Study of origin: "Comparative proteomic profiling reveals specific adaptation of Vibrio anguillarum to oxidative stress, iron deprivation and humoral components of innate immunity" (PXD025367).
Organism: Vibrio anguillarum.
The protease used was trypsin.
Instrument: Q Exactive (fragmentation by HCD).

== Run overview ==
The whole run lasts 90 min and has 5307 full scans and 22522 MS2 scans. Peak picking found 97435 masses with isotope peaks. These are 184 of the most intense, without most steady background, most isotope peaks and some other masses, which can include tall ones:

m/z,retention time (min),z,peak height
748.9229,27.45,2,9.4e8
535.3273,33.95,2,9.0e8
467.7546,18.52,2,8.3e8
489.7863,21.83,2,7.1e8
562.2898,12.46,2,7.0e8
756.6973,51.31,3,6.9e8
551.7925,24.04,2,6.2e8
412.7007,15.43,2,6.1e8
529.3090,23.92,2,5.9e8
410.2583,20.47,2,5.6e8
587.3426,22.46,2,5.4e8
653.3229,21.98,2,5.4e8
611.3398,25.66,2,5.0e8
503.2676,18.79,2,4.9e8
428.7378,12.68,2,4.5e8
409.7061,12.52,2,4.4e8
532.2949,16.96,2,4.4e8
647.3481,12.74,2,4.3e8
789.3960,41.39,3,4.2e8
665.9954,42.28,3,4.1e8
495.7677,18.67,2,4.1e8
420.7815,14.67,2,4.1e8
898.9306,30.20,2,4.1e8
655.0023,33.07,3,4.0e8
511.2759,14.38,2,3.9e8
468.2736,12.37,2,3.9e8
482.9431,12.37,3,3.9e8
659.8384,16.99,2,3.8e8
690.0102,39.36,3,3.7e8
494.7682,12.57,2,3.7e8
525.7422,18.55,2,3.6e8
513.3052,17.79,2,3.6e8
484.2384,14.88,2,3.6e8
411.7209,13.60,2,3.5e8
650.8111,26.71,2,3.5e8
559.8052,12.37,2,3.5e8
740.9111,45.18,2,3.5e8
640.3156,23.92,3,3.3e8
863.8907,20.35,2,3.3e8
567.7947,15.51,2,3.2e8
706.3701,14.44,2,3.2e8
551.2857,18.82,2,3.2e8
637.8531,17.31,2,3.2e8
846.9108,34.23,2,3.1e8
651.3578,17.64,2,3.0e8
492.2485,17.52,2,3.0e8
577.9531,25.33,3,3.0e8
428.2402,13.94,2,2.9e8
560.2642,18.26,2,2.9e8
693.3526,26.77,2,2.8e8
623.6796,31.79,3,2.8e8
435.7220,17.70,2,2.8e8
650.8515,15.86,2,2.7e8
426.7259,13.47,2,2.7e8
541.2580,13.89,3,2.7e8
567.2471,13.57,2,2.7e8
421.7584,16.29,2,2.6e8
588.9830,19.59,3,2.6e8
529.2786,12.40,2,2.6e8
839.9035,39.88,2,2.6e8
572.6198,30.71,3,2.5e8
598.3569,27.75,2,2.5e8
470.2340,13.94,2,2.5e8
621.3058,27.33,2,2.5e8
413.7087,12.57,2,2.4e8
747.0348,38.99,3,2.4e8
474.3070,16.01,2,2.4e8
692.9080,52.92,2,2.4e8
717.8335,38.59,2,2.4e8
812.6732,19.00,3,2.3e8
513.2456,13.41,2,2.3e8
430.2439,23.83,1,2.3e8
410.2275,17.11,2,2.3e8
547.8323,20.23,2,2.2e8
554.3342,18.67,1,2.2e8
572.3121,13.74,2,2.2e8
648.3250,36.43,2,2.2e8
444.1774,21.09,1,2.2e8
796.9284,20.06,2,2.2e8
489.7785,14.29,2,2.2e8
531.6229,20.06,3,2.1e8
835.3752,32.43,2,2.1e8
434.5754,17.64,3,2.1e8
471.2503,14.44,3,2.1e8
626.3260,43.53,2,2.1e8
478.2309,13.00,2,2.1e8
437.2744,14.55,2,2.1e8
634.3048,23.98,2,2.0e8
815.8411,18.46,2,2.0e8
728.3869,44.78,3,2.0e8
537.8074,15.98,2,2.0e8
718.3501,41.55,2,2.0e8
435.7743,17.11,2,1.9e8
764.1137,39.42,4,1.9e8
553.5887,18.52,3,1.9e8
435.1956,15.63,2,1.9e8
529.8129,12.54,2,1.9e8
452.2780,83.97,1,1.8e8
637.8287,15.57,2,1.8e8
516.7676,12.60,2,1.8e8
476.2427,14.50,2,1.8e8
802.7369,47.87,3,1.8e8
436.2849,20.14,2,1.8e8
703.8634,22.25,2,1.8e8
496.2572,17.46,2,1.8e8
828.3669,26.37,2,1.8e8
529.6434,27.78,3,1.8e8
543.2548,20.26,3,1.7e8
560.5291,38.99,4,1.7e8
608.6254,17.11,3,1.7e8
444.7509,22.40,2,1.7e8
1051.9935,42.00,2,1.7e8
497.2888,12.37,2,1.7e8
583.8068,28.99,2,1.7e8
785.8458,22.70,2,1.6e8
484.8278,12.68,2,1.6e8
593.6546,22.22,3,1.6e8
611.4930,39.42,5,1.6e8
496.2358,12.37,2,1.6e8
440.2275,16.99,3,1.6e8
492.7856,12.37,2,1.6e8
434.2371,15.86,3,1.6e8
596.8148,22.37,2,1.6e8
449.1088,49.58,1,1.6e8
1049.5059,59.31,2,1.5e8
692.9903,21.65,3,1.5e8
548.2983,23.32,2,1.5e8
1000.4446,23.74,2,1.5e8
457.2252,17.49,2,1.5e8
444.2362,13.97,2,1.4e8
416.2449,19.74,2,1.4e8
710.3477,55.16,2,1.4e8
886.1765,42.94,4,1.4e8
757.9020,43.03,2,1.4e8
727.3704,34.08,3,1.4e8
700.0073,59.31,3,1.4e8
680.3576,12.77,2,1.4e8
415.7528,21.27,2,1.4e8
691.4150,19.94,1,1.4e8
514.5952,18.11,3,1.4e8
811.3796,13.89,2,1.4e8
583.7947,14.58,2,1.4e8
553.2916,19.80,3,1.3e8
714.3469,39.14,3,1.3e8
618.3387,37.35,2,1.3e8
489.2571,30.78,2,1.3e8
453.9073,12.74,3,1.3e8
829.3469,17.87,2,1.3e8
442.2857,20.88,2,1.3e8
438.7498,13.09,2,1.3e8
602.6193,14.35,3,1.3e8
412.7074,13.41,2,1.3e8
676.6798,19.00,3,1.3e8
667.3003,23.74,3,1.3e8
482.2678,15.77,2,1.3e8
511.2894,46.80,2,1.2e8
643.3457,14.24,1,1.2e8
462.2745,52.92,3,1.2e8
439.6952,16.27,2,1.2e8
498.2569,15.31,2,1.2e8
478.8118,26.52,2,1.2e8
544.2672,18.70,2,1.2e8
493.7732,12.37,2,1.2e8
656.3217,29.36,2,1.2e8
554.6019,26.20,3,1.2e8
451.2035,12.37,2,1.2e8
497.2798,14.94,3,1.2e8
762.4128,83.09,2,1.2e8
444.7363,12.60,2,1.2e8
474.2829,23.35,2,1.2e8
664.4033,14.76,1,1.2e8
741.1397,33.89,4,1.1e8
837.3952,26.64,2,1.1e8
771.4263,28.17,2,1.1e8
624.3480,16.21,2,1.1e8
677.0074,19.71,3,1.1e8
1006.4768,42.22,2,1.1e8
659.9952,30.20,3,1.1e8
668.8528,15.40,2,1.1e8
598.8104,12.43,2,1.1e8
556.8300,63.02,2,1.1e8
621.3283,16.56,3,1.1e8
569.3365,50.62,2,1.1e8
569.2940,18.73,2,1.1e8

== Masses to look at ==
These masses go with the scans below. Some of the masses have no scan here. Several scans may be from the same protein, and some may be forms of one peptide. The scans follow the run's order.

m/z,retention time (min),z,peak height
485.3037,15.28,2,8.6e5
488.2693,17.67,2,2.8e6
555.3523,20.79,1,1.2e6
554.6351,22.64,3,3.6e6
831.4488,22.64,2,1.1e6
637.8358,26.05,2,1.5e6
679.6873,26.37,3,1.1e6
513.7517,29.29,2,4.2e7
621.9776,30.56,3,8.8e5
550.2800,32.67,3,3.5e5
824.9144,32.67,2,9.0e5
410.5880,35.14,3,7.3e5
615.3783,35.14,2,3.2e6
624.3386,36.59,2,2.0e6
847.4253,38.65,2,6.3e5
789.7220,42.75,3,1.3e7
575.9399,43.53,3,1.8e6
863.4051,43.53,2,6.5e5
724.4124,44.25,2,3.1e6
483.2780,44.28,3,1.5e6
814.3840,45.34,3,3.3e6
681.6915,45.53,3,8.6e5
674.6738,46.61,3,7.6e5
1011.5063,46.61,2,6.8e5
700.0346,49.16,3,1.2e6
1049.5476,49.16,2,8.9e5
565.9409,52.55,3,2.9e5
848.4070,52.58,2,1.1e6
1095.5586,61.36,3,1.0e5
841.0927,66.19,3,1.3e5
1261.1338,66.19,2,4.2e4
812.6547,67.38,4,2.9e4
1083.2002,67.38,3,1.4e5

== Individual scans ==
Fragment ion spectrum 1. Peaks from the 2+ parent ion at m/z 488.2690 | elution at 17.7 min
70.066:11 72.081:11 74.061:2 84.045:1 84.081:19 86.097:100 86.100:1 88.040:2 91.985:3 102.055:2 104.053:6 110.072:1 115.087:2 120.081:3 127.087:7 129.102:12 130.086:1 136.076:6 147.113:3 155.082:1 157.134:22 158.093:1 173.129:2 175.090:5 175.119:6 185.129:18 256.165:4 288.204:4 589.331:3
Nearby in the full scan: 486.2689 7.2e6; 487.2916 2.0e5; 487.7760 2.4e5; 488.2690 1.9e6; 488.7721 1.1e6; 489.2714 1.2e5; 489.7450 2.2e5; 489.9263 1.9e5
Fragment ions:
* 175.119 = y1
* 288.204 = y2
* 589.331 = y5
* 185.129 = b2
* 256.165 = b3
* 158.093 = y1-17
* 157.134 = a2
* 74.061 = imm. T
* 84.045 = imm. E-18
* 86.097 = imm. L/I
* 102.055 = imm. E
* 104.053 = imm. M
Candidate peptides:
1. LAAMATELR - 0.99

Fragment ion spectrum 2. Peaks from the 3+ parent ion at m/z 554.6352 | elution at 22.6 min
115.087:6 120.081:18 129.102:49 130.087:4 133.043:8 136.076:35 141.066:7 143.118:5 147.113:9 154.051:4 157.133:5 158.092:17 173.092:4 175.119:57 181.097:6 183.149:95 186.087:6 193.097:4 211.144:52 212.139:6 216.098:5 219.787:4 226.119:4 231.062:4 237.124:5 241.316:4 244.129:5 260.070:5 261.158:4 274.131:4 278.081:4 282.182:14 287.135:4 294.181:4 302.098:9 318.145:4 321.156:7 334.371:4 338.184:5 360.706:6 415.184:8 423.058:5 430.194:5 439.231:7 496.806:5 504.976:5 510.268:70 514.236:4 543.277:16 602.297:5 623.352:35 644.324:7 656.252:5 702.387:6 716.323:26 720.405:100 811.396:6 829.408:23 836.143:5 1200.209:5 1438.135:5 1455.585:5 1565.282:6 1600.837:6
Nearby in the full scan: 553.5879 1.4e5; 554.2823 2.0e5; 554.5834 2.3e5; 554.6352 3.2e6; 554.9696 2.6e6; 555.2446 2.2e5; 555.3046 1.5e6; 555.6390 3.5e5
Fragment ions:
* 175.119 = y1
* 338.184 = y2
* 439.231 = y3
* 510.268 = y4
* 623.352 = y5
* 720.405 = y6
* 360.706 = y6^2
* 186.087 = b2
* 287.135 = b3
* 716.323 = b7
* 829.408 = b8
* 321.156 = y2-17
* 811.396 = b8-18
* 158.092 = a2
* 173.092 = internal-AT
* 183.149 = internal-LP-28
* 211.144 = internal-LP
* 216.098 = internal-NT
* 231.062 = internal-DD
* 244.129 = internal-KD
* 282.182 = internal-PLA
* 302.098 = internal-DDA
* 415.184 = internal-DDAI
* 430.194 = internal-KDDA
* 136.076 = imm. Y
Candidate peptides:
1. ANTKDDAILPLATYR - 0.99

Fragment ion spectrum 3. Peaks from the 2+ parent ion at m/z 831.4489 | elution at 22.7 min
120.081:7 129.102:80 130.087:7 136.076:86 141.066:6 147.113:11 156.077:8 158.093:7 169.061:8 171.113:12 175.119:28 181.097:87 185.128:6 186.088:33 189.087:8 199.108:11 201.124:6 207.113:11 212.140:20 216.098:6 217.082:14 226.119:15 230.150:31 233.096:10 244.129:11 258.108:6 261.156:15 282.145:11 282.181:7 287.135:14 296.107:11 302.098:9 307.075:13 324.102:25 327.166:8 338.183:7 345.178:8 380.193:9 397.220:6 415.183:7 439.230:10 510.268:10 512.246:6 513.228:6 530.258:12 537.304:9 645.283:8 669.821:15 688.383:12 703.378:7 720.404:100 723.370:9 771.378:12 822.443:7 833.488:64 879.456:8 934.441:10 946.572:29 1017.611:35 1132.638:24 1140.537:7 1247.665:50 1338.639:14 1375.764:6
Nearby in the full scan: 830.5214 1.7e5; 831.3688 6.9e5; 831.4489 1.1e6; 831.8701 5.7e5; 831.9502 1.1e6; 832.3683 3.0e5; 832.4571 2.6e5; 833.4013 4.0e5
Same neutral mass as scan 2, in a different charge state and at about the same time. Recurring here: scan 2's b2, b3, y1, y2, y3, y4 and y6.
Fragment ions:
* 175.119 = y1
* 338.183 = y2
* 439.230 = y3
* 510.268 = y4
* 720.404 = y6
* 833.488 = y7
* 946.572 = y8
* 1017.611 = y9
* 1132.638 = y10
* 1247.665 = y11
* 1375.764 = y12
* 688.383 = y12^2
* 186.088 = b2
* 287.135 = b3
* 530.258 = b5
* 645.283 = b6
* 703.378 = y6-17
* 169.061 = b2-17
* 397.220 = b4-18
* 512.246 = b5-18
* 513.228 = b5-17
* 158.093 = a2
* 822.443 = prec-18^2
* 185.128 = internal-AI
* 212.140 = internal-TK-18
* 216.098 = internal-NT
* 230.150 = internal-TK
* 244.129 = internal-KD
* 282.181 = internal-PLA
* 302.098 = internal-DDA
* 327.166 = internal-TKD-18
* 345.178 = internal-TKD
* 415.183 = internal-DDAI
* 136.076 = imm. Y
Candidate peptides:
1. ANTKDDAILPLATYR - 0.99
Likely also present: YC[+57.0215]PTTC[+57.0215]GVADYLNK, charge 2, m/z 831.37; its peaks: y1 147.113, y2 261.156, b2 324.102, y4 537.304, y6 723.370, y8 879.456, y10 1140.537, y12 1338.639

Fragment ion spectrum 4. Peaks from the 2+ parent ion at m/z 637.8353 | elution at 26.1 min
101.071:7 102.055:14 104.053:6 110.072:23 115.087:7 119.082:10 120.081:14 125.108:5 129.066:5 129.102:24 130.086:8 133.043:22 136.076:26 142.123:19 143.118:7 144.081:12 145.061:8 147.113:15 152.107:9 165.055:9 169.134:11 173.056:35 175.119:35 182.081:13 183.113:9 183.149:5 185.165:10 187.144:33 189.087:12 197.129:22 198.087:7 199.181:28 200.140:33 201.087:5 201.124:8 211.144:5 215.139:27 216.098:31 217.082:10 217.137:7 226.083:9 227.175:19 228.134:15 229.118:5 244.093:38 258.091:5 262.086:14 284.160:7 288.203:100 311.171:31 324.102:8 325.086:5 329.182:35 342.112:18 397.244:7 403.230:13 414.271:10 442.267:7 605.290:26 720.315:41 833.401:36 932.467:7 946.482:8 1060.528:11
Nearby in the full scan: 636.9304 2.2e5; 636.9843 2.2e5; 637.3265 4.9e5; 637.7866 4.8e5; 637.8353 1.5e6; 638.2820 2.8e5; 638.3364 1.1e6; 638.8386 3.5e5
Fragment ions:
* 175.119 = y1
* 288.203 = y2
* 403.230 = y3
* 605.290 = y5
* 720.315 = y6
* 833.401 = y7
* 946.482 = y8
* 1060.528 = y9
* 215.139 = b2
* 329.182 = b3
* 442.267 = b4
* 197.129 = b2-18
* 311.171 = b3-18
* 187.144 = a2
* 414.271 = a4
Candidate peptides:
1. LTNLLDSDDIR - 0.99

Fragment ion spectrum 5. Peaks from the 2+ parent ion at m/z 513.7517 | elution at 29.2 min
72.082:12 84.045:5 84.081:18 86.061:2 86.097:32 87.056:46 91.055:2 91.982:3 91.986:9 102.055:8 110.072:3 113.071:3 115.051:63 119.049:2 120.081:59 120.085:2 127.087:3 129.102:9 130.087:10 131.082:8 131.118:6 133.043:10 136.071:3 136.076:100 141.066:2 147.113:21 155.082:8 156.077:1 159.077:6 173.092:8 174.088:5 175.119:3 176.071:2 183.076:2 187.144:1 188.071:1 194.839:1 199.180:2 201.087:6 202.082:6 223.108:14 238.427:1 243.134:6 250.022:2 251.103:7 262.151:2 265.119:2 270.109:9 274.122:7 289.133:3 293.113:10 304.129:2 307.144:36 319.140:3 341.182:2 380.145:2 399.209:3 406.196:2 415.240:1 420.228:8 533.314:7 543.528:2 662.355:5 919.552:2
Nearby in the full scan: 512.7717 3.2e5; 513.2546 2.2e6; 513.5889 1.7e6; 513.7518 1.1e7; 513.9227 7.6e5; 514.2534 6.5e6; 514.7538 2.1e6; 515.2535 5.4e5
Fragment ions: nothing assigned
Candidate peptides: not identified

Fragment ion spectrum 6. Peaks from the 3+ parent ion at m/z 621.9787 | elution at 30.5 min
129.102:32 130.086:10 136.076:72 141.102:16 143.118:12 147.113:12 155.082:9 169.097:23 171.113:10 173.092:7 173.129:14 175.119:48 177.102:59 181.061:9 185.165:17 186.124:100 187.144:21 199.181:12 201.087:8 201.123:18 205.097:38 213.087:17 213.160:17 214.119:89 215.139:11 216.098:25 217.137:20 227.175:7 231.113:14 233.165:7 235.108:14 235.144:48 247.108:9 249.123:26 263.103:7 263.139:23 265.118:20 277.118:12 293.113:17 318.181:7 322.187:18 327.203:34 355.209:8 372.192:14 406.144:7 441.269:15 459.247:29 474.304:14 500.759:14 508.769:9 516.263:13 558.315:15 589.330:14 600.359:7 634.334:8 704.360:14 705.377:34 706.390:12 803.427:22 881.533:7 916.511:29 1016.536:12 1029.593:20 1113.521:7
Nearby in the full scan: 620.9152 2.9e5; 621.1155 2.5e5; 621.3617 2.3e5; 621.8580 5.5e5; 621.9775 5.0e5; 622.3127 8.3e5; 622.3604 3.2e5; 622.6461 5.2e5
Fragment ions:
* 147.113 = y1
* 355.209 = y3
* 1113.521 = y10
* 277.118 = b2
* 129.102 = y1-18
* 130.086 = y1-17
* 201.123 = y2-17
* 372.192 = b3-18
* 634.334 = b5-18
* 249.123 = a2
* 136.076 = imm. Y
Candidate peptides:
1. EFLVYVAEDINSEHAK - 0.90
Likely also present: NVLLVDDSIVR, charge 2, m/z 621.86; its peaks: y1 175.119, b2 214.119, b3 327.203, y4 474.304, y5 589.330, y6 704.360, y7 803.427, y8 916.511, y9 1029.593

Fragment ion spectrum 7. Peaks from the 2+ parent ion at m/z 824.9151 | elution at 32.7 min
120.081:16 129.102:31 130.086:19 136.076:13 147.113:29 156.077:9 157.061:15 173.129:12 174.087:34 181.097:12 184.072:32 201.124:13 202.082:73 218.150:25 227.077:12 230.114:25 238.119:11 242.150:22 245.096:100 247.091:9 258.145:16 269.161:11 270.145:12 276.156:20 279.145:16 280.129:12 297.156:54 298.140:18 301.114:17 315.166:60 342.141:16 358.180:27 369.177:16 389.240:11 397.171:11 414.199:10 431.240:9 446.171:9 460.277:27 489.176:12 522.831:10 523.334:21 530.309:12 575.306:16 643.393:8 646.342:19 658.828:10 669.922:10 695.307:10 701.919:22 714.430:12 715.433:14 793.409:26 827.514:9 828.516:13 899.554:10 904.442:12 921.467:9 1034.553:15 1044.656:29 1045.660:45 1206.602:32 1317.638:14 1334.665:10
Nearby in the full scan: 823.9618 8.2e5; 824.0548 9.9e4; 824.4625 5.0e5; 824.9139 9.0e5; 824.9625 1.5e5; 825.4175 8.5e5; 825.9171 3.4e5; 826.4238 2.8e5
Fragment ions:
* 147.113 = y1
* 276.156 = y2
* 389.240 = y3
* 460.277 = y4
* 575.306 = y5
* 646.342 = y6
* 793.409 = y7
* 921.467 = y8
* 1034.553 = y9
* 1206.602 = y11
* 1334.665 = y12
* 202.082 = b2
* 315.166 = b3
* 129.102 = y1-18
* 130.086 = y1-17
* 258.145 = y2-18
* 904.442 = y8-17
* 1317.638 = y12-17
* 658.828 = y12-18^2
* 184.072 = b2-18
* 297.156 = b3-18
* 298.140 = b3-17
* 174.087 = a2
* 173.129 = internal-SI-28
* 201.124 = internal-SI
* 242.150 = internal-IQ
* 301.114 = internal-QGD
* 414.199 = internal-IQGD
* 120.081 = imm. F
Candidate peptides:
1. NSIQGDIQFADALEK - 0.99

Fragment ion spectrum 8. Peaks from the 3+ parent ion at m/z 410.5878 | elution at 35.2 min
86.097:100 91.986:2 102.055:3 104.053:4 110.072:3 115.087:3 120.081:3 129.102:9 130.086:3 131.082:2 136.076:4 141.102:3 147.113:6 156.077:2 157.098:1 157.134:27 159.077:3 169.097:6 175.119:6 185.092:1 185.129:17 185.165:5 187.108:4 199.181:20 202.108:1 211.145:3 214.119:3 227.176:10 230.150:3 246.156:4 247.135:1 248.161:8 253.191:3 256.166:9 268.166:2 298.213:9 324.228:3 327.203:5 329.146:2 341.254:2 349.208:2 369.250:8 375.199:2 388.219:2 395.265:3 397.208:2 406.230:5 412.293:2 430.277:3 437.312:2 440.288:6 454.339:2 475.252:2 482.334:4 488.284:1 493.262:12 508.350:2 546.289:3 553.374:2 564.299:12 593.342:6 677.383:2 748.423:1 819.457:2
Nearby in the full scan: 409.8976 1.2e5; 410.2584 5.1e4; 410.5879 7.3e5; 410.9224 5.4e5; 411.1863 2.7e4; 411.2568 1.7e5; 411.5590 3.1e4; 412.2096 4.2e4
Fragment ions:
* 147.113 = y1
* 248.161 = y2
* 349.208 = y3
* 406.230 = y4
* 493.262 = y5
* 247.135 = y5^2
* 564.299 = y6
* 677.383 = y7
* 748.423 = y8
* 819.457 = y9
* 185.129 = b2
* 298.213 = b3
* 482.334 = b5
* 553.374 = b6
* 129.102 = y1-18
* 130.086 = y1-17
* 230.150 = y2-18
* 388.219 = y4-18
* 475.252 = y5-18
* 546.289 = y6-18
* 157.134 = a2
* 454.339 = a5
* 131.082 = internal-AS-28
* 159.077 = internal-AS
* 199.181 = internal-LL-28
* 227.176 = internal-LL
* 256.166 = internal-LAA
* 327.203 = internal-AALA
* 369.250 = internal-LLAA
* 86.097 = imm. L/I
Candidate peptides:
1. ALLLAALASGTTK - 0.99

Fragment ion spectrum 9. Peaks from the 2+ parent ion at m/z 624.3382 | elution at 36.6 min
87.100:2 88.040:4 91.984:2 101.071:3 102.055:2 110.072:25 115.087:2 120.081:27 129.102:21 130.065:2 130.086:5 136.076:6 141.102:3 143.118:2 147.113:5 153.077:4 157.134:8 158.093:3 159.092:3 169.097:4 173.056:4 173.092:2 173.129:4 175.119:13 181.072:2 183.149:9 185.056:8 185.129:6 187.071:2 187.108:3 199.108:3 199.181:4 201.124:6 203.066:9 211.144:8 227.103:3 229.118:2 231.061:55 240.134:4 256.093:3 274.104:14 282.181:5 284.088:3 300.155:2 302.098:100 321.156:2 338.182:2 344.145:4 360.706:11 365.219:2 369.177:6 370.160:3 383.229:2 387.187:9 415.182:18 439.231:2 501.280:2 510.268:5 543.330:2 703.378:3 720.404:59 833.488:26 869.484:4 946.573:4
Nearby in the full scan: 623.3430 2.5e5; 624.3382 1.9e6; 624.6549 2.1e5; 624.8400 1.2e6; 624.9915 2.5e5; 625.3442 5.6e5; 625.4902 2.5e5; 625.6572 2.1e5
Compared with scan 3, the neutral mass is about 414.22 Da lighter. Shared peaks include that scan's y1, y2, y3, y4, y6, y7 and y8. Moved by the same mass: that scan's b6 to 231.061 (b2 here).
Fragment ions:
* 175.119 = y1
* 338.182 = y2
* 439.231 = y3
* 510.268 = y4
* 720.404 = y6
* 360.706 = y6^2
* 833.488 = y7
* 946.573 = y8
* 231.061 = b2
* 302.098 = b3
* 415.182 = b4
* 158.093 = y1-17
* 321.156 = y2-17
* 703.378 = y6-17
* 284.088 = b3-18
* 88.040 = a1
* 203.066 = a2
* 274.104 = a3
* 387.187 = a4
* 157.134 = internal-AI-28
* 173.092 = internal-AT
* 183.149 = internal-LP-28
* 185.129 = internal-AI
* 187.071 = internal-DA
* 211.144 = internal-LP
* 282.181 = internal-PLA
* 300.155 = internal-DAI
* 383.229 = internal-PLAT
* 136.076 = imm. Y
Candidate peptides:
1. DDAILPLATYR - 0.99

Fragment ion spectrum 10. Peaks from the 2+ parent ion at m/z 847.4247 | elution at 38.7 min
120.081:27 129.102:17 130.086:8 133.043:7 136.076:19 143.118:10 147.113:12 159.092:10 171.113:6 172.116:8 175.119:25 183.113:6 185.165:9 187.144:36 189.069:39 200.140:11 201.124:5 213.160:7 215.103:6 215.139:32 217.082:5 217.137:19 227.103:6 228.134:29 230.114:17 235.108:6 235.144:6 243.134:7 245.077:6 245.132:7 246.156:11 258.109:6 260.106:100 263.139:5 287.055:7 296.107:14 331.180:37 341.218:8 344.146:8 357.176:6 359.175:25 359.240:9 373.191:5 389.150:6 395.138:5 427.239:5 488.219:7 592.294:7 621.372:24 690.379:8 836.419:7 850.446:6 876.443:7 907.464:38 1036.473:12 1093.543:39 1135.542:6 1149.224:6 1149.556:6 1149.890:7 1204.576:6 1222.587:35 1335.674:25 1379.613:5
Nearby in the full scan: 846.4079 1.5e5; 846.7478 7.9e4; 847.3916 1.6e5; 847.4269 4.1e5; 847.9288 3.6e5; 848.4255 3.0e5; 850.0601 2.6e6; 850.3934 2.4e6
Fragment ions:
* 175.119 = y1
* 246.156 = y2
* 359.240 = y3
* 621.372 = y5
* 850.446 = y7
* 907.464 = y8
* 1093.543 = y9
* 1222.587 = y10
* 1335.674 = y11
* 189.069 = b2
* 260.106 = b3
* 359.175 = b4
* 1204.576 = y10-18
* 331.180 = a4
* 143.118 = internal-AV-28
* 171.113 = internal-AV
* 185.165 = internal-VI-28
* 213.160 = internal-VI
* 215.139 = internal-IE-28
* 228.134 = internal-GAV
* 235.144 = internal-YV-28
* 243.134 = internal-IE
* 263.139 = internal-YV
* 341.218 = internal-GAVI
* 136.076 = imm. Y
* 159.092 = imm. W
Candidate peptides:
1. MGAVIEWGNDYVIAR - 0.99

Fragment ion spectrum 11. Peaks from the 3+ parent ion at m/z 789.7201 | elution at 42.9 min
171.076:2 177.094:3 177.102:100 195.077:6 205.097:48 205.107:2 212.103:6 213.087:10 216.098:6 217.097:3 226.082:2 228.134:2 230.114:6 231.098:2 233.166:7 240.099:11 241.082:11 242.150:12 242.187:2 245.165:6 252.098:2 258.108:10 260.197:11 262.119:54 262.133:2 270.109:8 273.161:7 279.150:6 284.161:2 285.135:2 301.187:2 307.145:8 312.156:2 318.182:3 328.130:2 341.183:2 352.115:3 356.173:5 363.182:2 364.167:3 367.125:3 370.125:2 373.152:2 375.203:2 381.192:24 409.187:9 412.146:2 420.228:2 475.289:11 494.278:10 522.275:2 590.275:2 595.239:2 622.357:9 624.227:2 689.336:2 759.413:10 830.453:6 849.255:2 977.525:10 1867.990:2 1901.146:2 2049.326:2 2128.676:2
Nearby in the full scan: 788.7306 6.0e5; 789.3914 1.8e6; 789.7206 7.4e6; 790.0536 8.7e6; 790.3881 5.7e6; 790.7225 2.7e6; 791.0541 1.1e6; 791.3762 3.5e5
Fragment ions: nothing assigned
Candidate peptides: unassigned

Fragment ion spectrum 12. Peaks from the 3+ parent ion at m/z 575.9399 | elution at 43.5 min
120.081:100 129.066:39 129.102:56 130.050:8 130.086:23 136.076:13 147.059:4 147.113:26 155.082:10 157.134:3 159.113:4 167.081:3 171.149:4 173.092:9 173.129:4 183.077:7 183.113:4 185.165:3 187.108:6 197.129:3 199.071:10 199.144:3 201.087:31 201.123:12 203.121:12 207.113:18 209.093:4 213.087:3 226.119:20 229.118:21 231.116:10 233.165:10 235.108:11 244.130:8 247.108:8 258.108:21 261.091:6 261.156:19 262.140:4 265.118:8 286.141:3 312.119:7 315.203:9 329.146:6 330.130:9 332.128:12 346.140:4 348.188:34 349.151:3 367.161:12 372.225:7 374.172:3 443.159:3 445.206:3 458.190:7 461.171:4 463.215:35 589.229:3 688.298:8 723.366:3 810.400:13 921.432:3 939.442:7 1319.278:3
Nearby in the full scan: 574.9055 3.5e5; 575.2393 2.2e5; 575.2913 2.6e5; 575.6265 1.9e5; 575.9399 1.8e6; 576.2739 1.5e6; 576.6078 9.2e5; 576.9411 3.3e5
Fragment ions:
* 147.113 = y1
* 261.156 = y2
* 348.188 = y3
* 463.215 = y4
* 723.366 = y6
* 810.400 = y7
* 939.442 = y8
* 129.066 = b2
* 258.108 = b3
* 329.146 = b4
* 458.190 = b5
* 589.229 = b6
* 688.298 = b7
* 129.102 = y1-18
* 130.086 = y1-17
* 244.130 = y2-17
* 445.206 = y4-18
* 921.432 = y8-18
* 171.149 = internal-VV-28
* 173.092 = internal-AE-28
* 183.077 = internal-AE-18
* 199.144 = internal-VV
* 201.087 = internal-AE
* 201.123 = internal-VE-28
* 203.121 = internal-MV-28
* 207.113 = internal-SF-28
* 229.118 = internal-VE
* 231.116 = internal-MV
* 235.108 = internal-SF
* 261.091 = internal-EM
* 312.119 = internal-EAE-18
* 330.130 = internal-EAE
* 332.128 = internal-AEM
* 461.171 = internal-EAEM
* 120.081 = imm. F
Candidate peptides:
1. GAEAEMVVESFIDSNK - 0.99

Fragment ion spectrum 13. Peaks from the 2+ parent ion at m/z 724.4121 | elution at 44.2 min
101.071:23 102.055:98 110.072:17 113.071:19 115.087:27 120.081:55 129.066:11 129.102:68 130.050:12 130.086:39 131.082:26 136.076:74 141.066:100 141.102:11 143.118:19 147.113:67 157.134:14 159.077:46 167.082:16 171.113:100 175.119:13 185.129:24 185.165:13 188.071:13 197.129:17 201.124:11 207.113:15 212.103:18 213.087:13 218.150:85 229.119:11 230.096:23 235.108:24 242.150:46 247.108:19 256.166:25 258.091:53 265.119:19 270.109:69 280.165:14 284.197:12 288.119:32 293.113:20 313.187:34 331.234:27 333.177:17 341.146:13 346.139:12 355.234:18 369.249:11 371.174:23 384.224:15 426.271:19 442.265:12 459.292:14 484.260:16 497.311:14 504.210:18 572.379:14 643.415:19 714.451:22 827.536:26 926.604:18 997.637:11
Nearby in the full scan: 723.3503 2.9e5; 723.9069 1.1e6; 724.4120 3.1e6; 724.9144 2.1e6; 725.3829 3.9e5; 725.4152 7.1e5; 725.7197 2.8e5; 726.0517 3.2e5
Fragment ions:
* 147.113 = y1
* 218.150 = y2
* 331.234 = y3
* 459.292 = y4
* 572.379 = y5
* 643.415 = y6
* 714.451 = y7
* 827.536 = y8
* 926.604 = y9
* 997.637 = y10
* 159.077 = b2
* 288.119 = b3
* 129.102 = y1-18
* 130.086 = y1-17
* 201.124 = y2-17
* 442.265 = y4-17
* 141.066 = b2-18
* 270.109 = b3-18
* 504.210 = b5-18
* 131.082 = a2
* 143.118 = internal-AV-28
* 157.134 = internal-LA-28
* 171.113 = internal-AV
* 185.129 = internal-LA
* 207.113 = internal-YA-28
* 235.108 = internal-YA
* 242.150 = internal-LQ
* 256.166 = internal-LAA
* 265.119 = internal-EY-28
* 284.197 = internal-AVL
* 293.113 = internal-EY
* 313.187 = internal-ALQ
* 355.234 = internal-LQL
* 369.249 = internal-LAAL
* 384.224 = internal-AALQ
* 426.271 = internal-ALQL
* 101.071 = imm. Q
* 102.055 = imm. E
* 136.076 = imm. Y
Candidate peptides:
1. GTEYAVLAALQLAK - 0.99

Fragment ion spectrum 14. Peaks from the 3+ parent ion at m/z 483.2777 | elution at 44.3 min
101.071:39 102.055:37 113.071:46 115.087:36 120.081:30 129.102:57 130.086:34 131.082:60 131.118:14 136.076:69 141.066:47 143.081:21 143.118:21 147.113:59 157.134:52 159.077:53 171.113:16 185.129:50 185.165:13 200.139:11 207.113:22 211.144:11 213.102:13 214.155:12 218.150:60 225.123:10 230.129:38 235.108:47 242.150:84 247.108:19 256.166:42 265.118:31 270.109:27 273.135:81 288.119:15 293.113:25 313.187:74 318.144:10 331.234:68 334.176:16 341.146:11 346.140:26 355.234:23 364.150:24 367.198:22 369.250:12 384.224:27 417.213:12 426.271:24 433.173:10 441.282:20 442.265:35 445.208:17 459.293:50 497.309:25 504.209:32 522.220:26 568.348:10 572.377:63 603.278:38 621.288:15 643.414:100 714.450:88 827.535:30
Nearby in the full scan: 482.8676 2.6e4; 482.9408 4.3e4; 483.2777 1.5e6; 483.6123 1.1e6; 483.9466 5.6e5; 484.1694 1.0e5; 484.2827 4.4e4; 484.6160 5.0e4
Same neutral mass as scan 13, at another charge and at about the same time. Recurring here: scan 13's y1, y2, y3, y4, y5, y6, y7 and y8.
Fragment ions:
* 147.113 = y1
* 218.150 = y2
* 331.234 = y3
* 459.293 = y4
* 572.377 = y5
* 643.414 = y6
* 714.450 = y7
* 827.535 = y8
* 159.077 = b2
* 288.119 = b3
* 522.220 = b5
* 621.288 = b6
* 129.102 = y1-18
* 130.086 = y1-17
* 200.139 = y2-18
* 441.282 = y4-18
* 442.265 = y4-17
* 141.066 = b2-18
* 270.109 = b3-18
* 433.173 = b4-18
* 504.209 = b5-18
* 603.278 = b6-18
* 131.082 = a2
* 115.087 = internal-AA-28
* 143.081 = internal-AA
* 143.118 = internal-AV-28
* 157.134 = internal-LA-28
* 171.113 = internal-AV
* 185.129 = internal-LA
* 207.113 = internal-YA-28
* 214.155 = internal-LQ-28
* 235.108 = internal-YA
* 242.150 = internal-LQ
* 256.166 = internal-LAA
* 265.118 = internal-EY-28
* 293.113 = internal-EY
* 313.187 = internal-ALQ
* 334.176 = internal-YAV
* 346.140 = internal-EYA-18
* 355.234 = internal-LQL
* 364.150 = internal-EYA
* 369.250 = internal-LAAL
* 384.224 = internal-AALQ
* 426.271 = internal-ALQL
* 101.071 = imm. Q
* 102.055 = imm. E
* 136.076 = imm. Y
Candidate peptides:
1. GTEYAVLAALQLAK - 0.99

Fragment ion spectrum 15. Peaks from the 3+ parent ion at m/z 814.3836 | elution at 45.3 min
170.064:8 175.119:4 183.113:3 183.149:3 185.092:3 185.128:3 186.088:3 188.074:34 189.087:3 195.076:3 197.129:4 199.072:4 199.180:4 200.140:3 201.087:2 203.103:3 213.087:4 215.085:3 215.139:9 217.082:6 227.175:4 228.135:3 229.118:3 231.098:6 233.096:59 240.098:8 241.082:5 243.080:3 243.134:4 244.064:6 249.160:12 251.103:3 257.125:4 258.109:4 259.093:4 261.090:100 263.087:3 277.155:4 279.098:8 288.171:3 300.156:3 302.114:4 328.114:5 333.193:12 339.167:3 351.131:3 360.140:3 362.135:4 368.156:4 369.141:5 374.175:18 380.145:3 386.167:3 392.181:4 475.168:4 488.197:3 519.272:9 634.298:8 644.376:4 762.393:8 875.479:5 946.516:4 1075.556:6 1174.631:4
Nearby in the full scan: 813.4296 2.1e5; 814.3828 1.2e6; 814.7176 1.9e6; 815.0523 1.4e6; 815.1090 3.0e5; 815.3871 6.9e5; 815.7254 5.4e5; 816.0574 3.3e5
Fragment ions:
* 333.193 = y2
* 519.272 = y3
* 634.298 = y4
* 762.393 = y5
* 875.479 = y6
* 946.516 = y7
* 1075.556 = y8
* 1174.631 = y9
* 261.090 = b2
* 374.175 = b3
* 243.080 = b2-18
* 233.096 = a2
* 185.128 = internal-AI
* 189.087 = internal-DT-28
* 199.072 = internal-DT-18
* 200.140 = internal-QV-28
* 201.087 = internal-EA
* 203.103 = internal-TE-28
* 213.087 = internal-TE-18
* 215.139 = internal-EL-28
* 217.082 = internal-DT
* 228.135 = internal-QV
* 229.118 = internal-VE
* 231.098 = internal-TE
* 240.098 = internal-EQ-18
* 241.082 = internal-EE-18
* 243.134 = internal-EL
* 249.160 = internal-LY-28
* 251.103 = internal-YD-28
* 257.125 = internal-QQ
* 258.109 = internal-EQ
* 259.093 = internal-EE
* 277.155 = internal-LY
* 279.098 = internal-YD
* 300.156 = internal-VEA
* 302.114 = internal-DW
* 360.140 = internal-TEE
* 362.135 = internal-YDT-18
* 368.156 = internal-EQQ-18
* 380.145 = internal-YDT
* 386.167 = internal-EQQ
* 392.181 = internal-LYD
* 475.168 = internal-DTEE
* 488.197 = internal-DWW
Candidate peptides:
1. MELYDTEEQQVEAIKDWWK - 0.99

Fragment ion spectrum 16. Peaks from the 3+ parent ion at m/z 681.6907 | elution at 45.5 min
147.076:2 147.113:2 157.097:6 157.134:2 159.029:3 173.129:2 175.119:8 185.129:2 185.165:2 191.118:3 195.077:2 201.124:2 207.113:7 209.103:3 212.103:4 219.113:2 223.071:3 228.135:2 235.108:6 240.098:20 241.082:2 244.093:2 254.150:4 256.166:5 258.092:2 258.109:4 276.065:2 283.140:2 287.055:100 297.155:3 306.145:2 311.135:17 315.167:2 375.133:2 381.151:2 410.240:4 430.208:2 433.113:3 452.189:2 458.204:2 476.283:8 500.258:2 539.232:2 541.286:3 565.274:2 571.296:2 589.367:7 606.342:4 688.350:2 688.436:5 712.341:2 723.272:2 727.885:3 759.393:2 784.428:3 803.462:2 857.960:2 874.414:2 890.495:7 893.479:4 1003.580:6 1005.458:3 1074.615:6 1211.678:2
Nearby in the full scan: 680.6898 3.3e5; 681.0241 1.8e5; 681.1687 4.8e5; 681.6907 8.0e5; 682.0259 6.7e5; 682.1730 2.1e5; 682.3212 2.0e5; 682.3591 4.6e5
Fragment ions:
* 175.119 = y1
* 476.283 = y4
* 589.367 = y5
* 688.436 = y6
* 803.462 = y7
* 890.495 = y8
* 1003.580 = y9
* 1074.615 = y10
* 1211.678 = y11
* 606.342 = y11^2
* 727.885 = y13^2
* 784.428 = y14^2
* 857.960 = y15^2
* 893.479 = y16^2
* 258.109 = b2
* 240.098 = b2-18
* 241.082 = b2-17
* 311.135 = b3-18
* 458.204 = b4-18
* 381.151 = internal-NEH
* 452.189 = internal-NEHA
Candidate peptides:
1. EQAFLNEHALSDVLSTLR - 0.99
Likely also present: YAALC[+57.0215]DVFVMDAFGTAHR, charge 3, m/z 681.99; its peaks: b2 235.108, b3 306.145, y5 541.286, y6 688.350, y7 759.393, y8 874.414, y9 1005.458

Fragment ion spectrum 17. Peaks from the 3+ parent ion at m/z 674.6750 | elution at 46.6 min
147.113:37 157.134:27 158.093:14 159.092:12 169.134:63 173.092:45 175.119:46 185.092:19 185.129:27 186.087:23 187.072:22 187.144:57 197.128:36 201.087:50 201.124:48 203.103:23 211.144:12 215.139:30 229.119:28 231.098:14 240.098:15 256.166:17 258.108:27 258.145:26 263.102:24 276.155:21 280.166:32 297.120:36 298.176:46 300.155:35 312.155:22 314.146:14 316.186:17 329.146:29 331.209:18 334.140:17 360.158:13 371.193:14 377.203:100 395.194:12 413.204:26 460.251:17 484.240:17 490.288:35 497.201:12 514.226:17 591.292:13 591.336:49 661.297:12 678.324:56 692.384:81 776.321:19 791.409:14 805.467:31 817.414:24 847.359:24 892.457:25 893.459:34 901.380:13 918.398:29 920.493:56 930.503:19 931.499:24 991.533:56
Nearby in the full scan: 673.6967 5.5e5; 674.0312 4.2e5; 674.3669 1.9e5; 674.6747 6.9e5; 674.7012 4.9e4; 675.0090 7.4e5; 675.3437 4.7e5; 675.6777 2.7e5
Fragment ions:
* 147.113 = y1
* 276.155 = y2
* 377.203 = y3
* 490.288 = y4
* 591.336 = y5
* 692.384 = y6
* 805.467 = y7
* 920.493 = y8
* 991.533 = y9
* 201.087 = b2
* 329.146 = b3
* 514.226 = b5
* 661.297 = b6
* 776.321 = b7
* 847.359 = b8
* 918.398 = b9
* 258.145 = y2-18
* 497.201 = b5-17
* 173.092 = a2
* 256.166 = internal-AAL
* 258.108 = internal-DAA
* 298.176 = internal-LTT-18
* 300.155 = internal-LAD
* 314.146 = internal-QGQ
* 316.186 = internal-LTT
* 334.140 = internal-FDA
* 371.193 = internal-DAAL
Candidate peptides:
1. AEQGQFDAALADLTTITEK - 0.99
Likely also present: KLDTIMDIPVTISMEVGR, charge 3, m/z 673.36; its peaks: y1 175.119, y3 331.209, y4 460.251, y5 591.292, y6 678.324, y7 791.409, b7 817.414, y8 892.457, b8 930.503

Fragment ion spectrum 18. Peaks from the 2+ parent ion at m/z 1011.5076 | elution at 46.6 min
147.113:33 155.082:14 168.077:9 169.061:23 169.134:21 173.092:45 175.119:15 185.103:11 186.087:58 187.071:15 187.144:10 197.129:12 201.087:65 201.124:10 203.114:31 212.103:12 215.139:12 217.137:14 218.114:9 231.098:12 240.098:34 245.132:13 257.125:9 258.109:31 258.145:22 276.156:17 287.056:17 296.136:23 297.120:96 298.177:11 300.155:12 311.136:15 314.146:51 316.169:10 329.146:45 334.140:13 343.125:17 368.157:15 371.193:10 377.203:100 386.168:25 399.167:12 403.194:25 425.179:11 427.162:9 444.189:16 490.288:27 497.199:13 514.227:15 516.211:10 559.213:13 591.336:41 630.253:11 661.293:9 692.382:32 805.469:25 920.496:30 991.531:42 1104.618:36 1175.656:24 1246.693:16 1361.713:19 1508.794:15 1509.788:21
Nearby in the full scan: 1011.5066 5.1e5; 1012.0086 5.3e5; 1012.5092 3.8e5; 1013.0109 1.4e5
The same neutral mass as scan 17, at another charge and at about the same time. Shared peaks include scan 17's y2, y3, y4, y5, y6, y7, y8 and y9.
Fragment ions:
* 147.113 = y1
* 276.156 = y2
* 377.203 = y3
* 490.288 = y4
* 591.336 = y5
* 692.382 = y6
* 805.469 = y7
* 920.496 = y8
* 991.531 = y9
* 1104.618 = y10
* 1175.656 = y11
* 1246.693 = y12
* 1361.713 = y13
* 1508.794 = y14
* 201.087 = b2
* 329.146 = b3
* 386.168 = b4
* 514.227 = b5
* 661.293 = b6
* 258.145 = y2-18
* 311.136 = b3-18
* 368.157 = b4-18
* 497.199 = b5-17
* 173.092 = a2
* 186.087 = internal-QG
* 187.071 = internal-DA
* 187.144 = internal-LT-28
* 197.129 = internal-LT-18
* 215.139 = internal-LT
* 231.098 = internal-TE
* 240.098 = internal-EQ-18
* 258.109 = internal-EQ
* 300.155 = internal-LAD
* 314.146 = internal-QGQ
* 334.140 = internal-FDA
* 371.193 = internal-DAAL
* 1509.788 = y14+i
Candidate peptides:
1. AEQGQFDAALADLTTITEK - 0.99

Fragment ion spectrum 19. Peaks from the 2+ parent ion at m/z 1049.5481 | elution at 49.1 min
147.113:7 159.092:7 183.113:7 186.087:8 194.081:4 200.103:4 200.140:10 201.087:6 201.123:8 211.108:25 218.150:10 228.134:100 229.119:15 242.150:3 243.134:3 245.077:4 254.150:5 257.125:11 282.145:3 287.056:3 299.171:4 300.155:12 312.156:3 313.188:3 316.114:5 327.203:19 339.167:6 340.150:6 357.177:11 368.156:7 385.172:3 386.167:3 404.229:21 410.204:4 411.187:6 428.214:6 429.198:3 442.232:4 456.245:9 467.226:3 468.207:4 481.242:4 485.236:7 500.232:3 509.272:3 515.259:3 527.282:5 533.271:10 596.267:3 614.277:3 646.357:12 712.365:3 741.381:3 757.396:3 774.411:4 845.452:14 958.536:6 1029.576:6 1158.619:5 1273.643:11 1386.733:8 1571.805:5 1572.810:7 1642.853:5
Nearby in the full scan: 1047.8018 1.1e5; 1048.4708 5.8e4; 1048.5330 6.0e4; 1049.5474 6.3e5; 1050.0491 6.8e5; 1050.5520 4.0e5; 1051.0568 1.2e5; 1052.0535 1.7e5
Fragment ions:
* 147.113 = y1
* 218.150 = y2
* 404.229 = y3
* 533.271 = y4
* 646.357 = y5
* 774.411 = y6
* 845.452 = y7
* 958.536 = y8
* 1029.576 = y9
* 1158.619 = y10
* 1273.643 = y11
* 1386.733 = y12
* 1571.805 = y14
* 1642.853 = y15
* 228.134 = b2
* 327.203 = b3
* 456.245 = b4
* 527.282 = b5
* 712.365 = b7
* 201.123 = y2-17
* 515.259 = y4-18
* 757.396 = y6-17
* 211.108 = b2-17
* 509.272 = b5-18
* 200.140 = a2
* 186.087 = internal-GQ
* 200.103 = internal-AQ
* 201.087 = internal-EA
* 229.119 = internal-VE
* 242.150 = internal-QI
* 243.134 = internal-LE
* 245.077 = internal-DE
* 257.125 = internal-AGQ
* 282.145 = internal-VEA-18
* 299.171 = internal-GQI
* 300.155 = internal-VEA
* 313.188 = internal-LAQ
* 316.114 = internal-DEA
* 339.167 = internal-QVE-18
* 357.177 = internal-QVE
* 386.167 = internal-EAGQ
* 428.214 = internal-QVEA
* 429.198 = internal-IDEA
* 442.232 = internal-AQLE
* 159.092 = imm. W
* 1572.810 = y14+i
Candidate peptides:
1. VQVEAGQIDEALAQLEWAK - 0.99

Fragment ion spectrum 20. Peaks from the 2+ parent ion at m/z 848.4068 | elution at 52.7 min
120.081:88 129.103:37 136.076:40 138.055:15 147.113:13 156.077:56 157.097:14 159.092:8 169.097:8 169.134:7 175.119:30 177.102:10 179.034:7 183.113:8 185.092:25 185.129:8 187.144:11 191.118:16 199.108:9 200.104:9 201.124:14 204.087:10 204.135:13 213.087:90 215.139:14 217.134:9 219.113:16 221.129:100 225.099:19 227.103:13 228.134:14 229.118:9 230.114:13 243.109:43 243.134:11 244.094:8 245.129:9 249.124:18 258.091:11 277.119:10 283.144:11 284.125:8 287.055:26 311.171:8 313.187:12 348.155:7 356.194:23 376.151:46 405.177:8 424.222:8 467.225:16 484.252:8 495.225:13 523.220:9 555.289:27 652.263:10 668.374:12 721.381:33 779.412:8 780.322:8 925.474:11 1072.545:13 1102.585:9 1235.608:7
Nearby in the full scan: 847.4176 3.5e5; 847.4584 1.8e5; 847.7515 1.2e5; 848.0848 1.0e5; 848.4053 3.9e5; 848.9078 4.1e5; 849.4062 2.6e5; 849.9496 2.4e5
Fragment ions:
* 156.077 = y1
* 243.109 = y2
* 356.194 = y3
* 484.252 = y4
* 555.289 = y5
* 668.374 = y6
* 925.474 = y8
* 1072.545 = y9
* 1235.608 = y10
* 249.124 = b2
* 225.099 = y2-18
* 467.225 = y4-17
* 779.412 = y7-17
* 221.129 = a2
* 183.113 = internal-LS-18
* 185.092 = internal-PD-28
* 185.129 = internal-LA
* 200.104 = internal-AQ
* 201.124 = internal-LS
* 213.087 = internal-PD
* 217.134 = internal-FP-28
* 245.129 = internal-FP
* 277.119 = internal-FE
* 313.187 = internal-QLA
* 376.151 = internal-PDY
* 405.177 = internal-FEQ
* 523.220 = internal-FPDY
* 652.263 = internal-PDYFE
* 780.322 = internal-PDYFEQ
* 120.081 = imm. F
* 136.076 = imm. Y
Candidate peptides:
1. TFPDYFEQLAQLSH - 0.99

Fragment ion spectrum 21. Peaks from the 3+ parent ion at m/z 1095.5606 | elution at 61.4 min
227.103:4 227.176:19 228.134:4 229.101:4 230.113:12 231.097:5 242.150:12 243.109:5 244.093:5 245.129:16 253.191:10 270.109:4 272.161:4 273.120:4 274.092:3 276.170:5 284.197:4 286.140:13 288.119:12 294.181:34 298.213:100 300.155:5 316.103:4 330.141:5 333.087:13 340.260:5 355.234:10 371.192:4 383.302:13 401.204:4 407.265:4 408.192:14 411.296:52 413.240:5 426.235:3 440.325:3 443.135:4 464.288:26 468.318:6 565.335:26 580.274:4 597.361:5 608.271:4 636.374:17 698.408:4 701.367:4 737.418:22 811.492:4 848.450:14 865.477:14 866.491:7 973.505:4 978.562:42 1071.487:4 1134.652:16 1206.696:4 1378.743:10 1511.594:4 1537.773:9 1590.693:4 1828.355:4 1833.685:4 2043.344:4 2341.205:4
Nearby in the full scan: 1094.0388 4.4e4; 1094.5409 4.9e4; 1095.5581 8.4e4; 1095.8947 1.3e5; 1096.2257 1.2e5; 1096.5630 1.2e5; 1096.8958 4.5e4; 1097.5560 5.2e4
Fragment ions:
* 294.181 = y2
* 407.265 = y3
* 464.288 = y4
* 565.335 = y5
* 636.374 = y6
* 737.418 = y7
* 865.477 = y8
* 978.562 = y9
* 1134.652 = y11
* 1537.773 = y15
* 298.213 = b3
* 411.296 = b4
* 811.492 = b8
* 276.170 = y2-18
* 848.450 = y8-17
* 383.302 = a4
* 227.176 = internal-IL
* 228.134 = internal-AGV
* 230.113 = internal-QT
* 231.097 = internal-ET
* 242.150 = internal-IQ
* 243.109 = internal-GGQ
* 244.093 = internal-GDA
* 245.129 = internal-PF
* 270.109 = internal-GET-18
* 272.161 = internal-TGL
* 284.197 = internal-ILG
* 288.119 = internal-GET
* 300.155 = internal-LGE
* 330.141 = internal-SGGQ
* 333.087 = internal-C[+57.0215]GD
* 340.260 = internal-ILI
* 401.204 = internal-LGET
* 408.192 = internal-PFY
* 413.240 = internal-ILGE
* 608.271 = internal-PFYAE
Candidate peptides:
1. AILILGETPFYAESGGQC[+57.0215]GDAGVIQTATGLFK - 0.90

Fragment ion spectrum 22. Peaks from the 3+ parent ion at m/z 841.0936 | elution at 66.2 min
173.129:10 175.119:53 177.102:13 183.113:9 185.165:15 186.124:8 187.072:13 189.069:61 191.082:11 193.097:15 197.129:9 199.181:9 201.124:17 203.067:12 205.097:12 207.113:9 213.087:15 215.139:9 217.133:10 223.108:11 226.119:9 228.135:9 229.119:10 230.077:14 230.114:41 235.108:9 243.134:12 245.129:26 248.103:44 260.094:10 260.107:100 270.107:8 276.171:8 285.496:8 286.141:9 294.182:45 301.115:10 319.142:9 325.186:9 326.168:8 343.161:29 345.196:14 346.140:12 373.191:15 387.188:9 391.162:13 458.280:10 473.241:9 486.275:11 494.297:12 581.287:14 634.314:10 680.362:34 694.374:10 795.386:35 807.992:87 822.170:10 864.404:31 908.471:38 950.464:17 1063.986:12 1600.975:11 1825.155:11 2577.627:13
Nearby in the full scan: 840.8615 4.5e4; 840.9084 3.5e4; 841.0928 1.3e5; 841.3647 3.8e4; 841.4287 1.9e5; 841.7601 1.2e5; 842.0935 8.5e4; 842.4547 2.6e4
Fragment ions:
* 294.182 = y2
* 197.129 = y3^2
* 494.297 = y4
* 680.362 = y6
* 795.386 = y7
* 908.471 = y8
* 189.069 = b2
* 260.107 = b3
* 373.191 = b4
* 486.275 = b5
* 276.171 = y2-18
* 345.196 = a4
* 458.280 = a5
* 286.141 = internal-LDG
* 301.115 = internal-NDA
* 343.161 = internal-LND
* 387.188 = internal-LEGS
Candidate peptides:
1. GMAILNDALDNLEGSVLDGETVFK - 0.90

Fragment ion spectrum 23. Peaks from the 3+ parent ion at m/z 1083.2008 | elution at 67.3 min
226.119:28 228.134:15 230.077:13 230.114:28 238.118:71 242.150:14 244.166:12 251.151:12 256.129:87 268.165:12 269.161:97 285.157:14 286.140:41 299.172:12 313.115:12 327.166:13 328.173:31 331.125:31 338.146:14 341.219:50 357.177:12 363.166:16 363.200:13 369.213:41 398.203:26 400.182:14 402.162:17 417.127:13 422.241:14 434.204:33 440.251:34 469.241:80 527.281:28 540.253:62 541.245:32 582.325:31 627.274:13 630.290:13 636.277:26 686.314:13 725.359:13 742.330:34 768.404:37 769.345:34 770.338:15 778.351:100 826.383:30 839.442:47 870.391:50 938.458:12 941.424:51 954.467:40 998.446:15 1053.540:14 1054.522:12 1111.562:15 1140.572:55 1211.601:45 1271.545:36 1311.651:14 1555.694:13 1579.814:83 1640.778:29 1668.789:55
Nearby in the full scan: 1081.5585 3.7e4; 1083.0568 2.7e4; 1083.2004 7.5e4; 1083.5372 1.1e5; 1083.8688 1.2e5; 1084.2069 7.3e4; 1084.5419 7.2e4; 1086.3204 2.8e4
Fragment ions:
* 269.161 = y2
* 398.203 = y3
* 469.241 = y4
* 582.325 = y5
* 768.404 = y6
* 839.442 = y7
* 954.467 = y8
* 1053.540 = y9
* 1140.572 = y10
* 1211.601 = y11
* 1579.814 = y15
* 328.173 = b4
* 540.253 = b6
* 742.330 = b8
* 870.391 = b9
* 941.424 = b10
* 998.446 = b11
* 1271.545 = b14
* 636.277 = b14^2
* 1555.694 = b17
* 778.351 = b17^2
* 1668.789 = b18
* 1054.522 = b23^2
* 251.151 = y2-18
* 226.119 = y4-18^2
* 627.274 = b14-18^2
* 769.345 = b17-18^2
* 826.383 = b18-17^2
* 1640.778 = a18
* 238.118 = internal-PSA-18
* 256.129 = internal-PSA
* 285.157 = internal-VNA
* 286.140 = internal-VDA
* 299.172 = internal-NAL
* 331.125 = internal-GGTD
* 338.146 = internal-AEH
* 369.213 = internal-ALPS
* 400.182 = internal-DVNA
* 440.251 = internal-PSALA
* 527.281 = internal-PSALAS
Candidate peptides:
1. GGGRPDMAQAGGTDVNALPSALASVDAWIAEHL - 0.99

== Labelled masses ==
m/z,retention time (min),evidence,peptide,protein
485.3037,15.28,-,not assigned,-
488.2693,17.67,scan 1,LAAMATELR,aroA
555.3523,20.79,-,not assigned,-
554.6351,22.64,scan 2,ANTKDDAILPLATYR,Ancillary SecYEG translocon subunit (A0A191W206)
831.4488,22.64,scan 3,ANTKDDAILPLATYR,Ancillary SecYEG translocon subunit (A0A191W206)
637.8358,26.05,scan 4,LTNLLDSDDIR,aroA
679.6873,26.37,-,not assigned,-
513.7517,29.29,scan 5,not assigned,-
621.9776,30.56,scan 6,EFLVYVAEDINSEHAK,ParB/RepB/Spo0J family partition protein (A0AAW4B7W6)
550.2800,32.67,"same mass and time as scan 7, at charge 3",NSIQGDIQFADALEK,aroA
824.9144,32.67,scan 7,NSIQGDIQFADALEK,aroA
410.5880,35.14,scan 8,ALLLAALASGTTK,aroA
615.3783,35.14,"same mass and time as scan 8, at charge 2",ALLLAALASGTTK,aroA
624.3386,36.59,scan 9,DDAILPLATYR,Ancillary SecYEG translocon subunit (A0A191W206)
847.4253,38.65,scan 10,MGAVIEWGNDYVIAR,aroA
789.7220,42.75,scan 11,not assigned,-
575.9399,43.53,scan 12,GAEAEMVVESFIDSNK,Ancillary SecYEG translocon subunit (A0A191W206)
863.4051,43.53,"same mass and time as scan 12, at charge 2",GAEAEMVVESFIDSNK,Ancillary SecYEG translocon subunit (A0A191W206)
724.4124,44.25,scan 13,GTEYAVLAALQLAK,Ancillary SecYEG translocon subunit (A0A191W206)
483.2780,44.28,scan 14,GTEYAVLAALQLAK,Ancillary SecYEG translocon subunit (A0A191W206)
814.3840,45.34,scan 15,MELYDTEEQQVEAIKDWWK,Ancillary SecYEG translocon subunit (A0A191W206)
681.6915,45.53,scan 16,EQAFLNEHALSDVLSTLR,ParB/RepB/Spo0J family partition protein (A0AAW4B7W6)
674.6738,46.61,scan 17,AEQGQFDAALADLTTITEK,Ancillary SecYEG translocon subunit (A0A191W206)
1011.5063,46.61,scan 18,AEQGQFDAALADLTTITEK,Ancillary SecYEG translocon subunit (A0A191W206)
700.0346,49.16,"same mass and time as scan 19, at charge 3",VQVEAGQIDEALAQLEWAK,Ancillary SecYEG translocon subunit (A0A191W206)
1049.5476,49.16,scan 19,VQVEAGQIDEALAQLEWAK,Ancillary SecYEG translocon subunit (A0A191W206)
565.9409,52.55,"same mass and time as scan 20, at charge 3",TFPDYFEQLAQLSH,aroA
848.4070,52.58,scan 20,TFPDYFEQLAQLSH,aroA
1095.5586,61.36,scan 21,AILILGETPFYAESGGQC[+57.0215]GDAGVIQTATGLFK,alaS
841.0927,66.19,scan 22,GMAILNDALDNLEGSVLDGETVFK,alaS
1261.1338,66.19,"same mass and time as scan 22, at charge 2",GMAILNDALDNLEGSVLDGETVFK,alaS
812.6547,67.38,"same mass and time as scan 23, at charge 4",GGGRPDMAQAGGTDVNALPSALASVDAWIAEHL,alaS
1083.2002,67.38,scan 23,GGGRPDMAQAGGTDVNALPSALASVDAWIAEHL,alaS

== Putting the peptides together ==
- Scans 1, 4, 7, 8, 10 and 20: 6 peptides of 3-phosphoshikimate 1-carboxyvinyltransferase (aroA, A0ABD4QV75). These scans cover residues 28-51, 269-298, 346-354 and 413-426 of its 426 residues.
- Scans 2, 3, 9, 12, 13, 14, 15, 17, 18 and 19: 7 peptides of Ancillary SecYEG translocon subunit (DYL72_11325, A0A191W206). These scans cover residues 1-19, 68-131 and 137-155 of its 204 residues.
- Scans 6 and 16: 2 peptides of ParB/RepB/Spo0J family partition protein (EAY07_18750, A0AAW4B7W6). These scans cover residues 73-90 and 126-141 of its 323 residues.
- Scans 21, 22 and 23: 3 peptides of Alanine--tRNA ligase (alaS, A0AAW4B1V9). These scans cover residues 373-396, 488-519 and 828-860 of its 860 residues.